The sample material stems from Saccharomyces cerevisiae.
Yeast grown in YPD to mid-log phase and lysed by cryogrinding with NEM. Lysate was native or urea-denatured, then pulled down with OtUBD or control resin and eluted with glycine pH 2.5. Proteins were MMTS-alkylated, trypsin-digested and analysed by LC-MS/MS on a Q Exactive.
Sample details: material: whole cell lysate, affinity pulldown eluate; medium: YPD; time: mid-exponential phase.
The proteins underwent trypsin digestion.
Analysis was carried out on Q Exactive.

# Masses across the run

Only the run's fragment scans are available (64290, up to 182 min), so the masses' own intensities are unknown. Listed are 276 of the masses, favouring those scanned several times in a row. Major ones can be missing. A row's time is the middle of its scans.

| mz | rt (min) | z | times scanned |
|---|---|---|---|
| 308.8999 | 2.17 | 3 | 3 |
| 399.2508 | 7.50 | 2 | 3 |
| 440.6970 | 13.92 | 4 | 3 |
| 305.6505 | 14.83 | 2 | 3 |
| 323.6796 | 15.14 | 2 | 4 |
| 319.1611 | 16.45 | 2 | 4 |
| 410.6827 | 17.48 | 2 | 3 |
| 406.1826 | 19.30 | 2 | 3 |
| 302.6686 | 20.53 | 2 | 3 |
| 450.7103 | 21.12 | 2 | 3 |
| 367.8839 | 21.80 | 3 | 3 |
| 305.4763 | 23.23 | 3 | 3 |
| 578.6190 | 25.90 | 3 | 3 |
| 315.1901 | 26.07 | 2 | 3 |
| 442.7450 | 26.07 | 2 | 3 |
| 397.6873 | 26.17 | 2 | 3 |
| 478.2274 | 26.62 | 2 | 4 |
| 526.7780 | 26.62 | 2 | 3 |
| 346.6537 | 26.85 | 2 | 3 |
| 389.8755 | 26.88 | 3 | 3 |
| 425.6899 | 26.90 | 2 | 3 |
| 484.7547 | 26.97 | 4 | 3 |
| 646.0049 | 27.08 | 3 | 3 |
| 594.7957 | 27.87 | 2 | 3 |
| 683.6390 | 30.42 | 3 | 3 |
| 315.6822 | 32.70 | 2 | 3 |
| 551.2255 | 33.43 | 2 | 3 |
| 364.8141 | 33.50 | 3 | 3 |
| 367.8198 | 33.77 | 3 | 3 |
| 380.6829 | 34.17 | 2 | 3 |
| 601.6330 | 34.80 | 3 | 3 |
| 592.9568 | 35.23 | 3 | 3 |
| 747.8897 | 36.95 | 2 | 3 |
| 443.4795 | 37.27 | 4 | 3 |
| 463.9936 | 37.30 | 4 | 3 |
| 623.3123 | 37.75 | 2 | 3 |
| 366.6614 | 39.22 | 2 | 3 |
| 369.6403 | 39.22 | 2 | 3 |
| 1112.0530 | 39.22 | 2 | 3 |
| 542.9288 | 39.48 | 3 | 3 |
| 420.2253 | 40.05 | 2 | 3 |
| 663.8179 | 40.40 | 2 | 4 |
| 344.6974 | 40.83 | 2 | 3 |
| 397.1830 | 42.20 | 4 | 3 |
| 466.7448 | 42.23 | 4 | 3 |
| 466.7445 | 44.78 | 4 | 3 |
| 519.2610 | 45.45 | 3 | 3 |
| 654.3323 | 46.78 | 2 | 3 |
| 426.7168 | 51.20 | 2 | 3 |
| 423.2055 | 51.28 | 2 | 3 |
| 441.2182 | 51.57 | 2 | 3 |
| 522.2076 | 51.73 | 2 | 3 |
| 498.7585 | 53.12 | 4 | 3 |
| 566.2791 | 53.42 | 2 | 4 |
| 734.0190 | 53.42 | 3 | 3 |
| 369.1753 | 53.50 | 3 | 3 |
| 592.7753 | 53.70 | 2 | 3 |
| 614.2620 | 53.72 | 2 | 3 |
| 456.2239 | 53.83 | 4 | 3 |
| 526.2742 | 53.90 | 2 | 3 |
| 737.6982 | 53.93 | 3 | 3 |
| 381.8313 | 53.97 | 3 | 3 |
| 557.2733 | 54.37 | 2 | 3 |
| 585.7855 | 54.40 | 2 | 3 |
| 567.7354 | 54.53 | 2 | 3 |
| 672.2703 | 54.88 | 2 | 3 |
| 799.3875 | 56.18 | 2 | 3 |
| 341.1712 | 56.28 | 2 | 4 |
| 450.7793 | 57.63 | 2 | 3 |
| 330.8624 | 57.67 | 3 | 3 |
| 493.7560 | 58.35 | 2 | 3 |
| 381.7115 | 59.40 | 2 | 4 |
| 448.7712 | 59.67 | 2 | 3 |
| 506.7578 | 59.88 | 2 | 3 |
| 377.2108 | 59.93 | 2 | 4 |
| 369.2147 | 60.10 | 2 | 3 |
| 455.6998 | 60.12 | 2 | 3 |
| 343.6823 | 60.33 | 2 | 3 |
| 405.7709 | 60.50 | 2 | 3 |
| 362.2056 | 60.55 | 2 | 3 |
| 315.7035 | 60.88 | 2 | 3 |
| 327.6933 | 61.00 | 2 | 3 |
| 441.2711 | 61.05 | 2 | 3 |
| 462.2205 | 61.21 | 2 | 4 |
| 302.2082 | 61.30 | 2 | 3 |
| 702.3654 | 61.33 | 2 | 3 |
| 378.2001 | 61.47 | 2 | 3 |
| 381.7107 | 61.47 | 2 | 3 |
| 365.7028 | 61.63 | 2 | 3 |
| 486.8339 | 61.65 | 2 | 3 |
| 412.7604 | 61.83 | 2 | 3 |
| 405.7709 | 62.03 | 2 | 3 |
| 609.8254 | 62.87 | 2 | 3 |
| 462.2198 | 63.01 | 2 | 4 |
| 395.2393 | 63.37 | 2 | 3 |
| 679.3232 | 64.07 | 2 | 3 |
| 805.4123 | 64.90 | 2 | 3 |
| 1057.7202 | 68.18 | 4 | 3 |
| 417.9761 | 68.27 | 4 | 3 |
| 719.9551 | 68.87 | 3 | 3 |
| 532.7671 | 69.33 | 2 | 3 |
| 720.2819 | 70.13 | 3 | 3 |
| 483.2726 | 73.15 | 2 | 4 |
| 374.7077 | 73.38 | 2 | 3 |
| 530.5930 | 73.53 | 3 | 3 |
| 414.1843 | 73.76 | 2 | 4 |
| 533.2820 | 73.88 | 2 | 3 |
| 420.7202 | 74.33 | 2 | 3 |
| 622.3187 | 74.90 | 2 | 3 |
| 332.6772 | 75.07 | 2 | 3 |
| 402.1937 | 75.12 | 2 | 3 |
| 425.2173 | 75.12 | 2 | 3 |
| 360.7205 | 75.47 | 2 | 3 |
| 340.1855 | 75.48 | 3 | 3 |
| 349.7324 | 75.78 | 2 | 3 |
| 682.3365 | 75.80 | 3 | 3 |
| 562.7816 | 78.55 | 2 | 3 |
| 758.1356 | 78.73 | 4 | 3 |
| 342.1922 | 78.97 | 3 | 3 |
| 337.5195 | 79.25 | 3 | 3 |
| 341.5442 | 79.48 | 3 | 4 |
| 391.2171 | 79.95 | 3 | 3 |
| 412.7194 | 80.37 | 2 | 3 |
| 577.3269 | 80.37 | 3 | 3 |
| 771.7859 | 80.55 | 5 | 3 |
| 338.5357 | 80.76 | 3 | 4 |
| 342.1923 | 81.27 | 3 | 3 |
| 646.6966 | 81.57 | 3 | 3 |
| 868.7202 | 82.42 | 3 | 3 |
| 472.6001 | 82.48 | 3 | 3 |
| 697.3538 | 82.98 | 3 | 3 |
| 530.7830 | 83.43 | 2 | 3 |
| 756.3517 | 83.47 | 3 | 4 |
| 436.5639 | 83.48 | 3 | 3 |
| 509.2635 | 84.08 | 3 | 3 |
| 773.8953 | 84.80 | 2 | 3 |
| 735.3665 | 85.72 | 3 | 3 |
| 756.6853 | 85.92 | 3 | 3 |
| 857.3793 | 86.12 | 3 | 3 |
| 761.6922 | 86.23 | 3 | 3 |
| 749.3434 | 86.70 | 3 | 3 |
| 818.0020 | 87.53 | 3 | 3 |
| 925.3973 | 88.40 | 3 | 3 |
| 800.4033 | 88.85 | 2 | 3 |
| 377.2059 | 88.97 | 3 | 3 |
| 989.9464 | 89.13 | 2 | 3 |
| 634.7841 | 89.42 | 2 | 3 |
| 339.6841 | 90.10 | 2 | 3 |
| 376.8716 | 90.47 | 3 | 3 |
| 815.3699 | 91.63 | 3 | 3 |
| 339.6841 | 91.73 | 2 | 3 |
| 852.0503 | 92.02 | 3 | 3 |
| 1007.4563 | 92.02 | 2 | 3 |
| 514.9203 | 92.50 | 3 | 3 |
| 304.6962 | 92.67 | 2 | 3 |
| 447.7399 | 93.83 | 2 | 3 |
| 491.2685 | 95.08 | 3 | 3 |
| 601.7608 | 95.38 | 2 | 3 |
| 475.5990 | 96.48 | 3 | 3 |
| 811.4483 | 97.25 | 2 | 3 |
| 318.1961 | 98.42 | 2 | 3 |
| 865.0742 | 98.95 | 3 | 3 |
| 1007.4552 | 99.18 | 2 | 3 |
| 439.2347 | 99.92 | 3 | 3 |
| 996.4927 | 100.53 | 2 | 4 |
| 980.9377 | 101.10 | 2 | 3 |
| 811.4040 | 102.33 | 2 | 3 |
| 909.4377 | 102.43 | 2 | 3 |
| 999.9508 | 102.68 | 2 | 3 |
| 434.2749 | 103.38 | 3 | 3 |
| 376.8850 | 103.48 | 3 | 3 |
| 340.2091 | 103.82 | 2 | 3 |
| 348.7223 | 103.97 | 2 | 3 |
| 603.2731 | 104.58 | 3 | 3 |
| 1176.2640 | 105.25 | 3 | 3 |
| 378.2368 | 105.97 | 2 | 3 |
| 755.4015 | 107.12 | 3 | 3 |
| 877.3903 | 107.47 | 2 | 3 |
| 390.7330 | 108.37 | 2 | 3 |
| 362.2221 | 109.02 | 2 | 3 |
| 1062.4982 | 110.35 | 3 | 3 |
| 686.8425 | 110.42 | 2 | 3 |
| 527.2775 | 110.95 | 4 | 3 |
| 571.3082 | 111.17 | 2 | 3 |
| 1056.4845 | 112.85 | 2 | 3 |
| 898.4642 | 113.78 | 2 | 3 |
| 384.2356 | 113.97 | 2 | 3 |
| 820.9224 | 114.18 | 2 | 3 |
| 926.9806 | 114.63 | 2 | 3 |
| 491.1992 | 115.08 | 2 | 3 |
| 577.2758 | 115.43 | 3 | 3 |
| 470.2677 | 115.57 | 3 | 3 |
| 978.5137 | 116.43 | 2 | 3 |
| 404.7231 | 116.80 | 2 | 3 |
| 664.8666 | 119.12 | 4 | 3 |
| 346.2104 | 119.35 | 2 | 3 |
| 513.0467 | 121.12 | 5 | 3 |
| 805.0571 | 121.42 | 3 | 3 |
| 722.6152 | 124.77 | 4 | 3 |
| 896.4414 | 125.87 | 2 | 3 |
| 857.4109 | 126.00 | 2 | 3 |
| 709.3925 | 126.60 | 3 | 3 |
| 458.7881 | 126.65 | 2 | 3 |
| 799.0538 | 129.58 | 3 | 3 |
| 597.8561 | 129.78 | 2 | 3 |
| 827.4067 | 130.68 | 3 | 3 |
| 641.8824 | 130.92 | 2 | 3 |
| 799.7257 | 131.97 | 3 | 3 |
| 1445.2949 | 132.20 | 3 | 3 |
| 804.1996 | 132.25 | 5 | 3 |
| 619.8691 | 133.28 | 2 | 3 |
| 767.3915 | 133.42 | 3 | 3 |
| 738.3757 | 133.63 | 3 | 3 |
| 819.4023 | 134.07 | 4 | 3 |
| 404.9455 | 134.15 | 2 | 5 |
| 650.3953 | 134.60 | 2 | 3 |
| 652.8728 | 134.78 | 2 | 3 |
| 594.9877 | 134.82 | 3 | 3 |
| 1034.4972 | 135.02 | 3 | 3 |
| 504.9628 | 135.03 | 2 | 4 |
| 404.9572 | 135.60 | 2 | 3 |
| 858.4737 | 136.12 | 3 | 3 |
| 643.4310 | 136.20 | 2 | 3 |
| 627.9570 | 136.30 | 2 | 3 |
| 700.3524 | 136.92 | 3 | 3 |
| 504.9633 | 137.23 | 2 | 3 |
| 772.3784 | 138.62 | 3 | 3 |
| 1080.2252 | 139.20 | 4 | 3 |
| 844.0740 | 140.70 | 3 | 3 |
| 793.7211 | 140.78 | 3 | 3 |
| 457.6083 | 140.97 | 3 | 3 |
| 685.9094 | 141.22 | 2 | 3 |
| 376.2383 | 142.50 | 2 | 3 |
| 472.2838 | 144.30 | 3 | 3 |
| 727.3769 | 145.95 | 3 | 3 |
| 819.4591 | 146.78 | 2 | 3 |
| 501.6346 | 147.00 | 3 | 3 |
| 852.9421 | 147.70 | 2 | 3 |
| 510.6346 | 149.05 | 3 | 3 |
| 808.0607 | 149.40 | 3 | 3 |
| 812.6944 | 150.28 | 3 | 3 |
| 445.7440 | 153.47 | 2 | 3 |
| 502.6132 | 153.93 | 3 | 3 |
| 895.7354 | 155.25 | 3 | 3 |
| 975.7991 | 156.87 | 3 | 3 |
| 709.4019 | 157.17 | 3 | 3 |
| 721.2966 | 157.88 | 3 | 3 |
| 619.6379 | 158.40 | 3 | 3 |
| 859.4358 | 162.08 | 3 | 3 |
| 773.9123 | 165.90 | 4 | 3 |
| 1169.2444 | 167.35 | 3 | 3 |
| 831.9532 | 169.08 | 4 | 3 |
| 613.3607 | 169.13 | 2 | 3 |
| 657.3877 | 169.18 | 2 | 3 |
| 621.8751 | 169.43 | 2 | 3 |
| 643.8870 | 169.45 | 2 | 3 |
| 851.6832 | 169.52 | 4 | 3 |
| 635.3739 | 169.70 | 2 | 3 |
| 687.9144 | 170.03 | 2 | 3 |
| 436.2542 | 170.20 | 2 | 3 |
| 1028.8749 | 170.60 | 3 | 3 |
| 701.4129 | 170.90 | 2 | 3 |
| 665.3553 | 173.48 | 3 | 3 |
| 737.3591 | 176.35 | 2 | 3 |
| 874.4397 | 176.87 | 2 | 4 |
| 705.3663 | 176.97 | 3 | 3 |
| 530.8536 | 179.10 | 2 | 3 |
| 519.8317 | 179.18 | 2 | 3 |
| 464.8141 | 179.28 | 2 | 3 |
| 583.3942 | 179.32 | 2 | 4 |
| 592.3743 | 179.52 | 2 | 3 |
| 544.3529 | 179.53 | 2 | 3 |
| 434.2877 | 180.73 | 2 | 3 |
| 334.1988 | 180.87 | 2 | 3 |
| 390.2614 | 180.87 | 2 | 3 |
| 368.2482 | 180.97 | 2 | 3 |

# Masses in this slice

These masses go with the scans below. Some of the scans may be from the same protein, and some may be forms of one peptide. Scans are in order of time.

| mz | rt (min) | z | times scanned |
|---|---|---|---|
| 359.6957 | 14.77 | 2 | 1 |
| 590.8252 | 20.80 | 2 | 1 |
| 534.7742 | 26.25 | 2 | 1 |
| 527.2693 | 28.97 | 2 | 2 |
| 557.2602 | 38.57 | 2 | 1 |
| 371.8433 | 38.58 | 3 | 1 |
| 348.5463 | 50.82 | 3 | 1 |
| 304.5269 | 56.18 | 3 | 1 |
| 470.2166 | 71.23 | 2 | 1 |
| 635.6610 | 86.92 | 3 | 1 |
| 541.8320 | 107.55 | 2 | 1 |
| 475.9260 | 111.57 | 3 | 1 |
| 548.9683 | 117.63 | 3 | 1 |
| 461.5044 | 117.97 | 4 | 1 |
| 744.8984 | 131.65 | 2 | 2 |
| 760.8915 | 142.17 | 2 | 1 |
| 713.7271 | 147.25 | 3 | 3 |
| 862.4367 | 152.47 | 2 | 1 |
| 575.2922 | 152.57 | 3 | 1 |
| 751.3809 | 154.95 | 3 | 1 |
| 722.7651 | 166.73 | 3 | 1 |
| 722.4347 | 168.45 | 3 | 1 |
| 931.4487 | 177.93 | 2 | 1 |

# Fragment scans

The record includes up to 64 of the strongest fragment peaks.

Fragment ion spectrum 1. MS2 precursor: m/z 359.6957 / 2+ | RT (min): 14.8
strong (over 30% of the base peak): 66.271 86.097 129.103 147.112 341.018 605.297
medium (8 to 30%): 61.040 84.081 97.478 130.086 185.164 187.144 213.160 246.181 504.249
Proposed peptides:
1. KNASGNK, 40%
Source protein: Imitation switch two complex protein 1 (ITC1, P53125), if the peptide is right
Explained peaks: 84.08 [Imm-K-NH3] | 129.10 [y(1)-H2O] | 130.09 [y(1)-NH3] | 147.11 [y(1)]

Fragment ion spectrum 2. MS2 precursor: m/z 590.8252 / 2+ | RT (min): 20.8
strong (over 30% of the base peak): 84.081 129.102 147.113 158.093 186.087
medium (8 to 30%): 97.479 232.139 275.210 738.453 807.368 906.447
Proposed peptides:
1. NAEQHNLVKK, 99%
Source protein: Small ribosomal subunit protein uS10 (RPS20, P38701)
Explained peaks: 84.08 [Imm-K-NH3] | 129.10 [y(1)-H2O] | 147.11 [y(1)] | 158.09 [a(2)] | 186.09 [b(2)] | 275.21 [y(2)] | 738.45 [y(6)] | 807.37 [b(7)] | 906.45 [b(8)]

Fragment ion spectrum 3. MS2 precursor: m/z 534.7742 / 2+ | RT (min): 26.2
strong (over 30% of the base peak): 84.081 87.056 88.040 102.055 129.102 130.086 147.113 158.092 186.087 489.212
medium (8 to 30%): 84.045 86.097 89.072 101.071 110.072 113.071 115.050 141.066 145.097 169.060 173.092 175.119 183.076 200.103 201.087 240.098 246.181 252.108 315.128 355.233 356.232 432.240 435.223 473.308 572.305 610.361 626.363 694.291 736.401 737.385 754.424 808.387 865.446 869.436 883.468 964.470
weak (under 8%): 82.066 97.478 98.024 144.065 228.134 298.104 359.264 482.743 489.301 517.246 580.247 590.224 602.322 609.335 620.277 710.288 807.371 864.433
Compared with scan 2, this peptide measures about 112.10 Da lighter. The peaks in common include that scan's b(2) and y(1). Moved by the same mass: that scan's y(6) to 626.36 (y(5) here).
Proposed peptides:
1. NAEQH[+15.9949]NLVK, 70%
Source protein: Small ribosomal subunit protein uS10 (RPS20, P38701), if the peptide is right
Explained peaks: 84.05 [Imm-E-H2O] | 84.08 [Imm-K-NH3] | 86.10 [Imm-L/I] | 87.06 [a(1)] | 101.07 [Imm-Q] | 102.06 [Imm-E] | 110.07 [Imm-H] | 129.10 [y(1)-H2O] | 130.09 [y(1)-NH3] | 147.11 [y(1)] | 158.09 [a(2)] | 169.06 [b(2)-NH3] | 173.09 [internal AE-CO] | 183.08 [internal AE-H2O] | 186.09 [b(2)] | 201.09 [internal AE] | 228.13 [internal NL] | 246.18 [y(2)] | 298.10 [b(3)-NH3] | 315.13 [b(3)] | 359.26 [y(3)] | 473.31 [y(4)] | 609.34 [y(5)-NH3] | 626.36 [y(5)] | 710.29 [b(6)] | 737.39 [y(6)-NH3] | 754.42 [y(6)] | 865.45 [y(7)-H2O] | 883.47 [y(7)]

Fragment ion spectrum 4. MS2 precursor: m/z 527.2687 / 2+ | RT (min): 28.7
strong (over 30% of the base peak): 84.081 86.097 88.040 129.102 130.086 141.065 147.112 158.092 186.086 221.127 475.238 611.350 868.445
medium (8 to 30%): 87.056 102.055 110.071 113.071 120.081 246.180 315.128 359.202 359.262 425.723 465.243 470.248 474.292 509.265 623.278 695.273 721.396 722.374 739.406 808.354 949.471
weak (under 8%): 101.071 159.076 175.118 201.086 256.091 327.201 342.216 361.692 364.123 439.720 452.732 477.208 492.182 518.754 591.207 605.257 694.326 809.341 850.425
Compared with scan 2, the neutral mass is about 127.11 Da lighter. Shared peaks include that scan's b(2) and y(1). Moved by the same mass: scan 2's y(6) to 611.35 (y(5) here).
Proposed peptides:
1. NAEQHN[+0.9840]LVK, 99%
Source protein: Small ribosomal subunit protein uS10 (RPS20, P38701)
Explained peaks: 84.08 [Imm-K-NH3] | 86.10 [Imm-L/I] | 87.06 [a(1)] | 101.07 [Imm-Q] | 102.06 [Imm-E] | 110.07 [Imm-H] | 129.10 [y(1)-H2O] | 130.09 [y(1)-NH3] | 147.11 [y(1)] | 158.09 [a(2)] | 186.09 [b(2)] | 201.09 [internal AE] | 246.18 [y(2)] | 315.13 [b(3)] | 359.26 [y(3)] | 361.69 [y(6)-NH3²⁺] | 425.72 [y(7)-H2O²⁺] | 465.24 [internal HN[+0.9840]LV] | 470.25 [y(8)²⁺] | 474.29 [y(4)] | 518.75 [p-NH3²⁺] | 611.35 [y(5)] | 695.27 [b(6)] | 722.37 [y(6)-NH3] | 739.41 [y(6)] | 808.35 [b(7)] | 868.45 [y(7)]

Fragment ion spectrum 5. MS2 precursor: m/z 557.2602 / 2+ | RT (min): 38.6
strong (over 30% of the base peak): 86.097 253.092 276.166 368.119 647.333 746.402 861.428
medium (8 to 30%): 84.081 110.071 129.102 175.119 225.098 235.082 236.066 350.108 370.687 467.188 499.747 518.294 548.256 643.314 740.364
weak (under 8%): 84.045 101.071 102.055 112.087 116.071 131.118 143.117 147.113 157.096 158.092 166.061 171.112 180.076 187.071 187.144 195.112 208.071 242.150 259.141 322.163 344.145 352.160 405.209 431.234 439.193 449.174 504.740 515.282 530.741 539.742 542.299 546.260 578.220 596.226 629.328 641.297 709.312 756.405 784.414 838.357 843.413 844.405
Proposed peptides:
1. DHDVELETR, 99%
Source protein: Probable transporter MCH4 (MCH4, Q08268)
Explained peaks: 84.05 [Imm-E-H2O] | 86.10 [Imm-L/I] | 102.06 [Imm-E] | 110.07 [Imm-H] | 112.09 [Imm-R-NH3] | 158.09 [y(1)-NH3] | 175.12 [y(1)] | 225.10 [a(2)] | 235.08 [b(2)-H2O] | 253.09 [b(2)] | 259.14 [y(2)-NH3] | 276.17 [y(2)] | 344.15 [internal DVE] | 350.11 [b(3)-H2O] | 352.16 [internal HDV] | 368.12 [b(3)] | 405.21 [y(3)] | 439.19 [a(4)] | 449.17 [b(4)-H2O] | 467.19 [b(4)] | 499.75 [y(8)²⁺] | 518.29 [y(4)] | 548.26 [p-H2O²⁺] | 578.22 [b(5)-H2O] | 596.23 [b(5)] | 629.33 [y(5)-H2O] | 647.33 [y(5)] | 709.31 [b(6)] | 746.40 [y(6)] | 838.36 [b(7)] | 843.41 [y(7)-H2O] | 844.41 [y(7)-NH3] | 861.43 [y(7)]

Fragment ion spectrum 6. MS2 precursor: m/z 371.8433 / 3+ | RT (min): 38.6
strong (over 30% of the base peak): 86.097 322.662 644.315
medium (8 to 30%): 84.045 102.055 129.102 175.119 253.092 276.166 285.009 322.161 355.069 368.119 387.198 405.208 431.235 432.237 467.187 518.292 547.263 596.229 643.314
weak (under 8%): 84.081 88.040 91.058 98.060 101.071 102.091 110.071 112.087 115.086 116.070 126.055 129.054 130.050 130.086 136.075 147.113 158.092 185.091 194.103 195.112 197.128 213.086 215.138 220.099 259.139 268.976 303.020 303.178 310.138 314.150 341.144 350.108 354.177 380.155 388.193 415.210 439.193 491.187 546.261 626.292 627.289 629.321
Same neutral mass as scan 5, at another charge and at about the same time. The peaks in common include scan 5's b(2), b(3), b(4), b(5), y(1), y(2), y(3) and y(4).
Proposed peptides:
1. DHDVELETR, 99%
Source protein: Probable transporter MCH4 (MCH4, Q08268)
Explained peaks: 84.05 [Imm-E-H2O] | 86.10 [Imm-L/I] | 88.04 [a(1)] | 102.06 [Imm-E] | 110.07 [Imm-H] | 112.09 [Imm-R-NH3] | 158.09 [y(1)-NH3] | 175.12 [y(1)] | 194.10 [y(3)-H2O²⁺] | 253.09 [b(2)] | 259.14 [y(2)-NH3] | 276.17 [y(2)] | 350.11 [b(3)-H2O] | 368.12 [b(3)] | 387.20 [y(3)-H2O] | 405.21 [y(3)] | 439.19 [a(4)] | 467.19 [b(4)] | 518.29 [y(4)] | 596.23 [b(5)] | 629.32 [y(5)-H2O]

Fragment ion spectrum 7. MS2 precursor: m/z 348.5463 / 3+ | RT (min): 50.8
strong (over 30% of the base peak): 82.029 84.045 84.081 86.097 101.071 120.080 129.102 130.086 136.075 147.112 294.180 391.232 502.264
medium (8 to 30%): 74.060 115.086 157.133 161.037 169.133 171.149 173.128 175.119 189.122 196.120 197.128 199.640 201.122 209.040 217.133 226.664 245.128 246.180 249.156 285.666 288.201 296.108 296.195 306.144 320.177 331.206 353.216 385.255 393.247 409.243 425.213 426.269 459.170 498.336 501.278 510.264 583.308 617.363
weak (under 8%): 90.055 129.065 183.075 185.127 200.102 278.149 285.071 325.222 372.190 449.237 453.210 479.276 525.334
Proposed peptides:
1. TKPVVQPFK, 99%
Source protein: Probable transporter MCH4 (MCH4, Q08268)
Explained peaks: 74.06 [y(1)²⁺] | 84.05 [Imm-Q-NH3] | 84.08 [Imm-K-NH3] | 101.07 [Imm-Q] | 120.08 [Imm-F] | 129.10 [y(1)-H2O] | 130.09 [y(1)-NH3] | 147.11 [y(1)] | 196.12 [y(3)²⁺] | 294.18 [y(2)] | 296.20 [internal PVV] | 325.22 [internal KPV] | 391.23 [y(3)] | 409.24 [b(4)-NH3] | 426.27 [b(4)] | 501.28 [y(4)-H2O] | 502.26 [y(4)-NH3] | 525.33 [b(5)]

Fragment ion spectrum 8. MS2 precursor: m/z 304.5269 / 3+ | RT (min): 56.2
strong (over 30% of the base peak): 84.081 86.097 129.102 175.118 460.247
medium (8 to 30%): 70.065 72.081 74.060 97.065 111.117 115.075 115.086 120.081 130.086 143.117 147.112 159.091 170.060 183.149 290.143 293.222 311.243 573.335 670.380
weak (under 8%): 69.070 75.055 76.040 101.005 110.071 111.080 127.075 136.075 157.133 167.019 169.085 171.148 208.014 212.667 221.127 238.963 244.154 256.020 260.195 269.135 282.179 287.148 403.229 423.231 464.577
Proposed peptides:
1. LKPLGLDR, 99%
Source protein: Imitation switch two complex protein 1 (ITC1, P53125)
Explained peaks: 70.07 [Imm-P] | 84.08 [Imm-K-NH3] | 86.10 [Imm-L/I] | 175.12 [y(1)] | 290.14 [y(2)] | 311.24 [a(3)] | 403.23 [y(3)] | 460.25 [y(4)] | 573.34 [y(5)] | 670.38 [y(6)]

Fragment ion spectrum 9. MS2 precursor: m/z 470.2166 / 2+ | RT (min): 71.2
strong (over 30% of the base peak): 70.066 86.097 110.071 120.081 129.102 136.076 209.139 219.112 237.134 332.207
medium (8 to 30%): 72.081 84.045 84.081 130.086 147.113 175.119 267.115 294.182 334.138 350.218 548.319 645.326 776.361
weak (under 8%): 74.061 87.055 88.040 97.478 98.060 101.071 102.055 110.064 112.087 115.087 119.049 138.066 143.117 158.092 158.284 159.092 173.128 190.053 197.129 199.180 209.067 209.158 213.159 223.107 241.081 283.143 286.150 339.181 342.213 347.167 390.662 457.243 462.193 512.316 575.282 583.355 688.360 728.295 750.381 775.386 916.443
Proposed peptides:
1. YMSTYFK, 98%
Source protein: Probable dolichyl-phosphate-mannose--protein mannosyltransferase 7 (PMT7, Q06644)
Explained peaks: 74.06 [Imm-T] | 84.08 [Imm-K-NH3] | 120.08 [Imm-F] | 129.10 [y(1)-H2O] | 130.09 [y(1)-NH3] | 136.08 [Imm-Y] | 147.11 [y(1)] | 267.12 [a(2)] | 294.18 [y(2)] | 457.24 [y(3)] | 645.33 [y(5)] | 776.36 [y(6)]

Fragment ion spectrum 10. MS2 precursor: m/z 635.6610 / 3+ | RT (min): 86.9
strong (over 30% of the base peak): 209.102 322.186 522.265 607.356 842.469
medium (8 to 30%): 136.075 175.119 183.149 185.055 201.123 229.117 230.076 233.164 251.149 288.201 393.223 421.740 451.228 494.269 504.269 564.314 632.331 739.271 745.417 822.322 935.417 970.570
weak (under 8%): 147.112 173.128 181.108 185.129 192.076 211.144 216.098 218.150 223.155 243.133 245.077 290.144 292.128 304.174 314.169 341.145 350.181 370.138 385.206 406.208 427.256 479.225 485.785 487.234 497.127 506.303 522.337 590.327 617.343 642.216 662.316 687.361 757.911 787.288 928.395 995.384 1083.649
Proposed peptides:
1. DNADDKYIKPLQSEIR, 99%
Source protein: Probable dolichyl-phosphate-mannose--protein mannosyltransferase 7 (PMT7, Q06644)
Explained peaks: 136.08 [Imm-Y] | 175.12 [y(1)] | 230.08 [b(2)] | 288.20 [y(2)] | 421.74 [y(7)²⁺] | 485.79 [y(8)²⁺] | 504.27 [y(4)] | 632.33 [y(5)] | 745.42 [y(6)] | 822.32 [b(7)] | 842.47 [y(7)] | 935.42 [b(8)] | 970.57 [y(8)] | 1083.65 [y(9)]

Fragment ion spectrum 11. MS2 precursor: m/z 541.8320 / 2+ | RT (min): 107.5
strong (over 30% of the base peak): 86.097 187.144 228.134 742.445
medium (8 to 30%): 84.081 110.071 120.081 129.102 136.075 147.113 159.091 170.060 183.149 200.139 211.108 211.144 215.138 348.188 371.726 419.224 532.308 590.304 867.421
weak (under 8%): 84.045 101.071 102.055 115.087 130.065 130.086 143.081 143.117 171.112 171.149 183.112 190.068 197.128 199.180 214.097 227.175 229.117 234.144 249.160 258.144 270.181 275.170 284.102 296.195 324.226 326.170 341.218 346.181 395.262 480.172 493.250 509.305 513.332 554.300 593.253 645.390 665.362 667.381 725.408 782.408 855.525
Proposed peptides:
1. LNIPIIANSK, 99%
Source protein: Probable transporter MCH4 (MCH4, Q08268)
Explained peaks: 84.08 [Imm-K-NH3] | 86.10 [Imm-L/I] | 129.10 [y(1)-H2O] | 130.09 [y(1)-NH3] | 147.11 [y(1)] | 183.15 [internal IP-CO] | 199.18 [internal II-CO] | 200.14 [a(2)] | 211.11 [b(2)-NH3] | 211.14 [internal IP] | 227.18 [internal II] | 228.13 [b(2)] | 234.14 [y(2)] | 258.14 [y(5)-NH3²⁺] | 324.23 [internal IPI] | 341.22 [b(3)] | 348.19 [y(3)] | 371.73 [y(7)²⁺] | 395.26 [internal PIIA] | 419.22 [y(4)] | 509.31 [internal PIIAN] | 532.31 [y(5)] | 645.39 [y(6)] | 742.45 [y(7)] | 855.53 [y(8)]

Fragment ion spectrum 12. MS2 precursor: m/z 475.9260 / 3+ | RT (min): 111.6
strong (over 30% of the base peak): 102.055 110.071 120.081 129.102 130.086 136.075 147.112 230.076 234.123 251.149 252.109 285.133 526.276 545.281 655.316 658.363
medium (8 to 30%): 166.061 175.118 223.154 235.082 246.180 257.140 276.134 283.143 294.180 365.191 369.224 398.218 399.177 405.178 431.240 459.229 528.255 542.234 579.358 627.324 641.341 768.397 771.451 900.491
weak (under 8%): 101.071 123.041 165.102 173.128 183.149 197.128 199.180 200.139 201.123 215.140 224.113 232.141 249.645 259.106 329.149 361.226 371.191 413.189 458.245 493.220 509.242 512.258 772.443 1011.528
Proposed peptides:
1. LHFQELINHFK, 99%
Source protein: Vacuole morphology and inheritance protein 14 (VAC14, Q06708)
Explained peaks: 101.07 [Imm-Q] | 102.06 [Imm-E] | 110.07 [Imm-H] | 120.08 [Imm-F] | 129.10 [y(1)-H2O] | 130.09 [y(1)-NH3] | 147.11 [y(1)] | 223.15 [a(2)] | 224.11 [internal NH-CO] | 251.15 [b(2)] | 252.11 [internal NH] | 257.14 [internal HF-CO] | 276.13 [internal FQ] | 285.13 [internal HF] | 294.18 [y(2)] | 365.19 [internal INH] | 371.19 [internal QEL] | 398.22 [b(3)] | 399.18 [internal NHF] | 405.18 [internal FQE] | 413.19 [internal HFQ] | 431.24 [y(3)] | 512.26 [internal INHF] | 526.28 [b(4)] | 528.26 [y(4)-NH3] | 542.23 [internal HFQE] | 545.28 [y(4)] | 627.32 [a(5)] | 641.34 [y(5)-NH3] | 655.32 [b(5)] | 658.36 [y(5)] | 768.40 [b(6)] | 771.45 [y(6)] | 900.49 [y(7)] | 1011.53 [y(8)-NH3]

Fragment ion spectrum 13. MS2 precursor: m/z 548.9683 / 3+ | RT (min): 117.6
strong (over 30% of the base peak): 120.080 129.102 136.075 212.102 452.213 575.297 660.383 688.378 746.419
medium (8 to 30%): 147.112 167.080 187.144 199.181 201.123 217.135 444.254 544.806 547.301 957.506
Proposed peptides:
1. RSSLMIPNPQQFVK, 90%
Source protein: Very-long-chain 3-oxoacyl-CoA reductase (IFA38, P38286) (or a close relative)
Explained peaks: 120.08 [Imm-F] | 129.10 [y(1)-H2O] | 147.11 [y(1)] | 201.12 [internal SL] | 212.10 [internal PN] | 444.25 [b(4)] | 547.30 [a(5)] | 575.30 [b(5)] | 660.38 [a(6)] | 688.38 [b(6)] | 746.42 [y(6)] | 957.51 [y(8)]

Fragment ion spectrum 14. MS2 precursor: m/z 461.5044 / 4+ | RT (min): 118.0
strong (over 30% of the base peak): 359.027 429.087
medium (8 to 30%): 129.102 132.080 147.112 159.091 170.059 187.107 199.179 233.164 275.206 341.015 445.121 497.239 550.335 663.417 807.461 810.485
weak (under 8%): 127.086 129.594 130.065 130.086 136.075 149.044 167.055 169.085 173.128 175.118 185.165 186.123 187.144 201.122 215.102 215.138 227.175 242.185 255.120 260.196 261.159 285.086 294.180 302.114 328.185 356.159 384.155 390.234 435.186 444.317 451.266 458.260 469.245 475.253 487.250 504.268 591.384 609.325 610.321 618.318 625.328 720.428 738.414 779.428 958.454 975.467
Proposed peptides:
1. WDVLLIKDEINNDKK, 99%
Source protein: Probable dolichyl-phosphate-mannose--protein mannosyltransferase 7 (PMT7, Q06644)
Explained peaks: 129.10 [y(1)-H2O] | 129.59 [y(2)-NH3²⁺] | 130.09 [y(1)-NH3] | 147.11 [y(1)] | 159.09 [Imm-W] | 187.11 [y(3)-NH3²⁺] | 275.21 [y(2)] | 302.11 [b(2)] | 390.23 [y(3)] | 487.25 [y(4)-NH3] | 504.27 [y(4)] | 618.32 [y(5)] | 958.45 [y(8)-NH3] | 975.47 [y(8)]

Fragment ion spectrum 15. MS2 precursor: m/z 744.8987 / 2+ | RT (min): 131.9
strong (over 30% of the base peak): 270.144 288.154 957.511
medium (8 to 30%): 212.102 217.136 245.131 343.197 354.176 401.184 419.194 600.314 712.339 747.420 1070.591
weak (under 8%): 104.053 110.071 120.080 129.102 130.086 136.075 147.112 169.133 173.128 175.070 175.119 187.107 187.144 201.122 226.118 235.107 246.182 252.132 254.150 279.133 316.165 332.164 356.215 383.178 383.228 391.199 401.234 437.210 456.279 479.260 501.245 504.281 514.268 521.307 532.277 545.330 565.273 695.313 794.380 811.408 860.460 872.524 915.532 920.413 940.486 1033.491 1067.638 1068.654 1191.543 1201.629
Relative to scan 13, the neutral mass is about 156.10 Da lighter. The peaks in common include that scan's y(1) and y(8). Moved by the same mass: that scan's b(4) to 288.15 (b(3) here), b(5) to 419.19 (b(4) here), b(6) to 532.28 (b(5) here).
Proposed peptides:
1. SSLMIPNPQQFVK, 99%
Source protein: Very-long-chain 3-oxoacyl-CoA reductase (IFA38, P38286) (or a close relative)
Explained peaks: 104.05 [Imm-M] | 120.08 [Imm-F] | 129.10 [y(1)-H2O] | 130.09 [y(1)-NH3] | 147.11 [y(1)] | 173.13 [internal SL-CO] | 175.07 [b(2)] | 201.12 [internal SL] | 212.10 [internal PN] | 217.14 [internal LM-CO] | 226.12 [internal PQ] | 245.13 [internal LM] | 246.18 [y(2)] | 270.14 [b(3)-H2O] | 288.15 [b(3)] | 332.16 [internal SLM] | 354.18 [internal PQQ] | 391.20 [a(4)] | 401.18 [b(4)-H2O] | 419.19 [b(4)] | 437.21 [internal PNPQ] | 479.26 [y(8)²⁺] | 501.25 [internal PQQF] | 504.28 [y(4)-NH3] | 514.27 [b(5)-H2O] | 521.31 [y(4)] | 532.28 [b(5)] | 565.27 [internal PNPQQ] | 600.31 [internal PQQFV] | 712.34 [internal PNPQQF] | 860.46 [y(7)] | 940.49 [y(8)-NH3] | 957.51 [y(8)] | 1070.59 [y(9)] | 1201.63 [y(10)]

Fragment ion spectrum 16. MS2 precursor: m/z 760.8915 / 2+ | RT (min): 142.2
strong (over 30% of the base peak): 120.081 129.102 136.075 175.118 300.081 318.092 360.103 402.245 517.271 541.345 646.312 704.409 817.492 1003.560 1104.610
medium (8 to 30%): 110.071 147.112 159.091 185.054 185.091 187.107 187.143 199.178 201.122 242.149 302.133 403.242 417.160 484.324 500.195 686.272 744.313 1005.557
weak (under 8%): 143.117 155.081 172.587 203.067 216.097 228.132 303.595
Proposed peptides:
1. DSDVTWLYGPIVR, 99%
Source protein: Resistance to glucose repression protein 1 (REG1, Q00816)
Explained peaks: 136.08 [Imm-Y] | 155.08 [internal GP] | 159.09 [Imm-W] | 175.12 [y(1)] | 185.05 [b(2)-H2O] | 201.12 [internal VT] | 203.07 [b(2)] | 300.08 [b(3)-H2O] | 302.13 [internal SDV] | 318.09 [b(3)] | 417.16 [b(4)] | 484.32 [y(4)] | 500.20 [b(5)-H2O] | 541.35 [y(5)] | 686.27 [b(6)-H2O] | 704.41 [y(6)] | 817.49 [y(7)] | 1003.56 [y(8)] | 1104.61 [y(9)]

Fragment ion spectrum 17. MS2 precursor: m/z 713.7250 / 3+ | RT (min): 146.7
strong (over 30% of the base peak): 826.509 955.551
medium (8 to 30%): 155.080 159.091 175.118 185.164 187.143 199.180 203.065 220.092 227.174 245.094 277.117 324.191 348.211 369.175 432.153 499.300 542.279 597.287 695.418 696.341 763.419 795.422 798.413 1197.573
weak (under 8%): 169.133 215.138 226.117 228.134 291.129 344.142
Proposed peptides:
1. RITQITIEPGVDVEVVVASN, 90%
Source protein: Small ribosomal subunit protein uS10 (RPS20, P38701)
Explained peaks: 155.08 [internal PG] | 187.14 [internal IT-CO] | 203.07 [y(2)-NH3] | 215.14 [internal IT] | 220.09 [y(2)] | 291.13 [y(3)] | 344.14 [internal DVE] | 348.21 [b(6)-H2O²⁺] | 369.18 [internal PGVD] | 499.30 [b(4)] | 597.29 [internal PGVDVE] | 695.42 [b(6)-H2O] | 826.51 [b(7)] | 955.55 [b(8)]

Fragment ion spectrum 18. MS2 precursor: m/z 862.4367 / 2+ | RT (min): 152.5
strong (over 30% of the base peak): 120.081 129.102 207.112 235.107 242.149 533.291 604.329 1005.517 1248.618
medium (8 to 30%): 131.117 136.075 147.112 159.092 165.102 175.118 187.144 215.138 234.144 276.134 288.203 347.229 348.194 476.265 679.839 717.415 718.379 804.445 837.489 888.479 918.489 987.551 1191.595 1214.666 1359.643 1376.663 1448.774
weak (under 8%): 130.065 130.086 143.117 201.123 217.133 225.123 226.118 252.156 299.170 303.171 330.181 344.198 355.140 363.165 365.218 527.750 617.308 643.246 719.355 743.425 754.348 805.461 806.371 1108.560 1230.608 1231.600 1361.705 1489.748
Proposed peptides:
1. SFLQGWSNSLAGELSK, 99%
Source protein: Very-long-chain 3-oxoacyl-CoA reductase (IFA38, P38286)
Explained peaks: 120.08 [Imm-F] | 129.10 [y(1)-H2O] | 130.09 [y(1)-NH3] | 147.11 [y(1)] | 159.09 [Imm-W] | 201.12 [internal SL] | 207.11 [a(2)] | 234.14 [y(2)] | 235.11 [b(2)] | 242.15 [internal LQ] | 299.17 [internal LQG] | 330.18 [b(3)-H2O] | 347.23 [y(3)] | 348.19 [b(3)] | 476.27 [y(4)] | 533.29 [y(5)] | 604.33 [y(6)] | 679.84 [y(13)-H2O²⁺] | 717.42 [y(7)] | 719.36 [b(6)] | 804.45 [y(8)] | 806.37 [b(7)] | 918.49 [y(9)] | 1005.52 [y(10)] | 1191.60 [b(11)] | 1230.61 [b(12)-H2O] | 1231.60 [y(12)-NH3] | 1248.62 [b(12)] | 1359.64 [b(13)-H2O] | 1376.66 [y(13)] | 1489.75 [y(14)]

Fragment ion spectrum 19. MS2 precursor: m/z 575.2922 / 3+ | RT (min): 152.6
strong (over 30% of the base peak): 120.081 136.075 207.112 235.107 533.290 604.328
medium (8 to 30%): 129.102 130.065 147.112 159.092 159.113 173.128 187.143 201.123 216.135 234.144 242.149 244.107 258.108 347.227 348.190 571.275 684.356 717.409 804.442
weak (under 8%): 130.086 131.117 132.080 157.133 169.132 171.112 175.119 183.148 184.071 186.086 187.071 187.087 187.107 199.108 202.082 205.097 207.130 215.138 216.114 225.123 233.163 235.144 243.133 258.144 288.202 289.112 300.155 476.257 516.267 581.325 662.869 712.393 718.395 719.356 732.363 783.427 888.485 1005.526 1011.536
The same neutral mass as scan 18, at another charge and at about the same time. Recurring here: scan 18's y(1), y(2), y(3), y(5), y(6), y(7), y(8) and y(10).
Proposed peptides:
1. SFLQGWSNSLAGELSK, 99%
Source protein: Very-long-chain 3-oxoacyl-CoA reductase (IFA38, P38286)
Explained peaks: 120.08 [Imm-F] | 129.10 [y(1)-H2O] | 130.09 [y(1)-NH3] | 147.11 [y(1)] | 159.09 [Imm-W] | 173.13 [internal SL-CO] | 184.07 [internal SN-H2O] | 186.09 [internal QG] | 187.07 [internal GE] | 201.12 [internal SL] | 202.08 [internal SN] | 207.11 [a(2)] | 215.14 [internal EL-CO] | 216.11 [internal GW-CO] | 216.14 [y(2)-H2O] | 225.12 [internal EL-H2O] | 234.14 [y(2)] | 235.11 [b(2)] | 242.15 [internal LQ] | 243.13 [internal EL] | 244.11 [internal GW] | 258.11 [internal AGE] | 258.14 [y(5)-H2O²⁺] | 289.11 [internal SNS] | 300.16 [internal GEL] | 347.23 [y(3)] | 348.19 [b(3)] | 516.27 [y(5)-NH3] | 533.29 [y(5)] | 604.33 [y(6)] | 717.41 [y(7)] | 804.44 [y(8)] | 1005.53 [y(10)]

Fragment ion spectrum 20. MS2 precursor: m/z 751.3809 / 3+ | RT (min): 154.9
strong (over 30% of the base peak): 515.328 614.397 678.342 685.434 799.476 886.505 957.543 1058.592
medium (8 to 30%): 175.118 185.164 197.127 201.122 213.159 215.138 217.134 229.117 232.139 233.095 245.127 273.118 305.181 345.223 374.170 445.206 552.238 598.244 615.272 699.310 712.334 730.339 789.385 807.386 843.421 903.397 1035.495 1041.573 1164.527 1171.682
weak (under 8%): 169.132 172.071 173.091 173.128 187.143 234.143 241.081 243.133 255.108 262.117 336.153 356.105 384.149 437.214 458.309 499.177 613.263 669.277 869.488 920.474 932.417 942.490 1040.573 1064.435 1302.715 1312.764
Proposed peptides:
1. GNTENVAYTMITASNAVGILGR, 99%
Source protein: Probable transporter MCH4 (MCH4, Q08268)
Explained peaks: 172.07 [b(2)] | 173.09 [internal TA] | 175.12 [y(1)] | 187.14 [internal IT-CO] | 197.13 [internal IT-H2O] | 215.14 [internal IT] | 232.14 [y(2)] | 233.10 [internal TM] | 255.11 [b(3)-H2O] | 273.12 [b(3)] | 336.15 [internal AYT] | 345.22 [y(3)] | 384.15 [b(4)-H2O] | 458.31 [y(4)] | 499.18 [b(5)-NH3] | 515.33 [y(5)] | 598.24 [b(6)-NH3] | 614.40 [y(6)] | 615.27 [b(6)] | 669.28 [b(7)-NH3] | 685.43 [y(7)] | 799.48 [y(8)] | 869.49 [y(9)-NH3] | 886.51 [y(9)] | 957.54 [y(10)] | 1040.57 [y(11)-H2O] | 1041.57 [y(11)-NH3] | 1058.59 [y(11)] | 1064.44 [b(10)-NH3] | 1171.68 [y(12)] | 1302.72 [y(13)]

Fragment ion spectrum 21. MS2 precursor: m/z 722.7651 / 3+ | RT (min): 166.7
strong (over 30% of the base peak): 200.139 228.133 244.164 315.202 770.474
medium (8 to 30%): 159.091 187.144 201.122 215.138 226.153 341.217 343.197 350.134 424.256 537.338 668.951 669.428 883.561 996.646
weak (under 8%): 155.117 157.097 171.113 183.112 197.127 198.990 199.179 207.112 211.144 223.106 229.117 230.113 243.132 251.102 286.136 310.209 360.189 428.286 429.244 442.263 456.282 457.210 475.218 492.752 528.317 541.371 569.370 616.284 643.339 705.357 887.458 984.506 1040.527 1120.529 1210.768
Proposed peptides:
1. NIITINNTATLLITQIIAPK via the M+1 peak, 90%
Source protein: Very-long-chain 3-oxoacyl-CoA reductase (IFA38, P38286)
Explained peaks: 187.14 [internal IT-CO] | 197.13 [internal IT-H2O] | 200.14 [a(2)] | 215.14 [internal IT] | 226.15 [y(2)-H2O] | 228.13 [b(2)] | 230.11 [internal TQ] | 244.16 [y(2)] | 315.20 [y(3)] | 341.22 [b(3)] | 343.20 [internal ITQ] | 424.26 [b(4)-H2O] | 428.29 [y(4)] | 442.26 [b(4)] | 456.28 [internal LITQ] | 537.34 [b(5)-H2O] | 541.37 [y(5)] | 669.43 [y(6)] | 770.47 [y(7)] | 883.56 [y(8)] | 996.65 [y(9)] | 1210.77 [y(11)]

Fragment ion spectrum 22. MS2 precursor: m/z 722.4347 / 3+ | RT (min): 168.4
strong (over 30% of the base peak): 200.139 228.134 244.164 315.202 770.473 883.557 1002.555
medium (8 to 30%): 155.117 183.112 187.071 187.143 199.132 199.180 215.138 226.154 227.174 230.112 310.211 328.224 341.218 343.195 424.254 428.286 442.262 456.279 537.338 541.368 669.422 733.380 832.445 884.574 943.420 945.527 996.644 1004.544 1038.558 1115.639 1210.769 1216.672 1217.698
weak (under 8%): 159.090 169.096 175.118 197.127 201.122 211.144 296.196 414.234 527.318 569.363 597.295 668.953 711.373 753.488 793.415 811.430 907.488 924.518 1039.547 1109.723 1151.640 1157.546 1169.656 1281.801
Proposed peptides:
1. NIITINNTATLLITQIIAPK, 99%
Source protein: Very-long-chain 3-oxoacyl-CoA reductase (IFA38, P38286)
Explained peaks: 169.10 [internal AP] | 187.14 [internal IT-CO] | 197.13 [internal IT-H2O] | 199.18 [internal II-CO] | 200.14 [a(2)] | 215.14 [internal IT] | 226.15 [y(2)-H2O] | 227.17 [internal II] | 228.13 [b(2)] | 230.11 [internal TQ] | 244.16 [y(2)] | 310.21 [internal IIT-H2O] | 315.20 [y(3)] | 328.22 [internal IIT] | 341.22 [b(3)] | 343.20 [internal ITQ] | 424.25 [b(4)-H2O] | 428.29 [y(4)] | 442.26 [b(4)] | 456.28 [internal LITQ] | 537.34 [b(5)-H2O] | 541.37 [y(5)] | 669.42 [y(6)] | 770.47 [y(7)] | 883.56 [y(8)] | 996.64 [y(9)] | 1038.56 [b(10)-H2O] | 1039.55 [b(10)-NH3] | 1109.72 [y(10)] | 1151.64 [b(11)-H2O] | 1169.66 [b(11)] | 1210.77 [y(11)] | 1281.80 [y(12)]

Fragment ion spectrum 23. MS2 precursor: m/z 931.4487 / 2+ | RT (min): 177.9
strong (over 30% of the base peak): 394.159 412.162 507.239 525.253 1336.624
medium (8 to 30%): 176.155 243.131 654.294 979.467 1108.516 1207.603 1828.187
Proposed peptides:
1. MGHSGAIVEGSGTDAESKK via the M+1 peak, 60%
Source protein: Succinate--CoA ligase [ADP-forming] subunit alpha, mitochondrial (LSC1, P53598), if the peptide is right
Explained peaks: 654.29 [b(7)] | 979.47 [y(10)] | 1108.52 [y(11)] | 1207.60 [y(12)]

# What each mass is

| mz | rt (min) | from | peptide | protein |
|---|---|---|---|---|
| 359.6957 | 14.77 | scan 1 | KNASGNK (only a guess) | ITC1, if the peptide is right |
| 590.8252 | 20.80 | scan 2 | NAEQHNLVKK | RPS20 |
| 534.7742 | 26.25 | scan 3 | NAEQH[+15.9949]NLVK (uncertain) | RPS20, if the peptide is right |
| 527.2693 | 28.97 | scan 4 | NAEQHN[+0.9840]LVK | RPS20 |
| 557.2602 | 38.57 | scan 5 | DHDVELETR | MCH4 |
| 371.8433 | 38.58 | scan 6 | DHDVELETR | MCH4 |
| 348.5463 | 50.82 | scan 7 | TKPVVQPFK | MCH4 |
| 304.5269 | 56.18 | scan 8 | LKPLGLDR | ITC1 |
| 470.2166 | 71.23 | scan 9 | YMSTYFK | PMT7 |
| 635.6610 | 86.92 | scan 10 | DNADDKYIKPLQSEIR | PMT7 |
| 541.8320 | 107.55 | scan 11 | LNIPIIANSK | MCH4 |
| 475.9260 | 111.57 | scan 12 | LHFQELINHFK | VAC14 |
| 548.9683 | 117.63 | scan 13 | RSSLMIPNPQQFVK | IFA38 (or a close relative) |
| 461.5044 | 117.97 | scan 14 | WDVLLIKDEINNDKK | PMT7 |
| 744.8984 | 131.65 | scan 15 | SSLMIPNPQQFVK | IFA38 (or a close relative) |
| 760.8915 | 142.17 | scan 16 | DSDVTWLYGPIVR | REG1 |
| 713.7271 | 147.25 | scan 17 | RITQITIEPGVDVEVVVASN | RPS20 |
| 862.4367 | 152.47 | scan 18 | SFLQGWSNSLAGELSK | IFA38 |
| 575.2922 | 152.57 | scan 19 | SFLQGWSNSLAGELSK | IFA38 |
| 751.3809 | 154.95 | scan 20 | GNTENVAYTMITASNAVGILGR | MCH4 |
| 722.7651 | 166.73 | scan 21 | NIITINNTATLLITQIIAPK via the M+1 peak | IFA38 |
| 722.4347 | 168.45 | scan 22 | NIITINNTATLLITQIIAPK | IFA38 |
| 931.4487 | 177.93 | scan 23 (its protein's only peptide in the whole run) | MGHSGAIVEGSGTDAESKK via the M+1 peak (uncertain) | LSC1, if the peptide is right (rests on one peptide) |

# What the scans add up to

- Scans 2, 4 and 17: 3 peptides of Small ribosomal subunit protein uS10 (RPS20, P38701). These scans cover residues 44-53 and 102-121 of its 121 residues. Scan 3 may belong here too.
- Scans 5, 6, 7, 11 and 20: 4 peptides of Probable transporter MCH4 (MCH4, Q08268). These scans cover residues 2-11, 26-34, 279-287 and 340-361 of its 501 residues.
- Scans 9, 10 and 14: 3 peptides of Probable dolichyl-phosphate-mannose--protein mannosyltransferase 7 (PMT7, Q06644). These scans cover residues 273-279 and 413-443 of its 662 residues.
- Scans 13, 15, 18, 19, 21 and 22: 4 peptides of Very-long-chain 3-oxoacyl-CoA reductase (IFA38, P38286). These scans cover residues 168-187, 228-243 and 265-278 of its 347 residues. 2 of the peptides could also come from a close relative.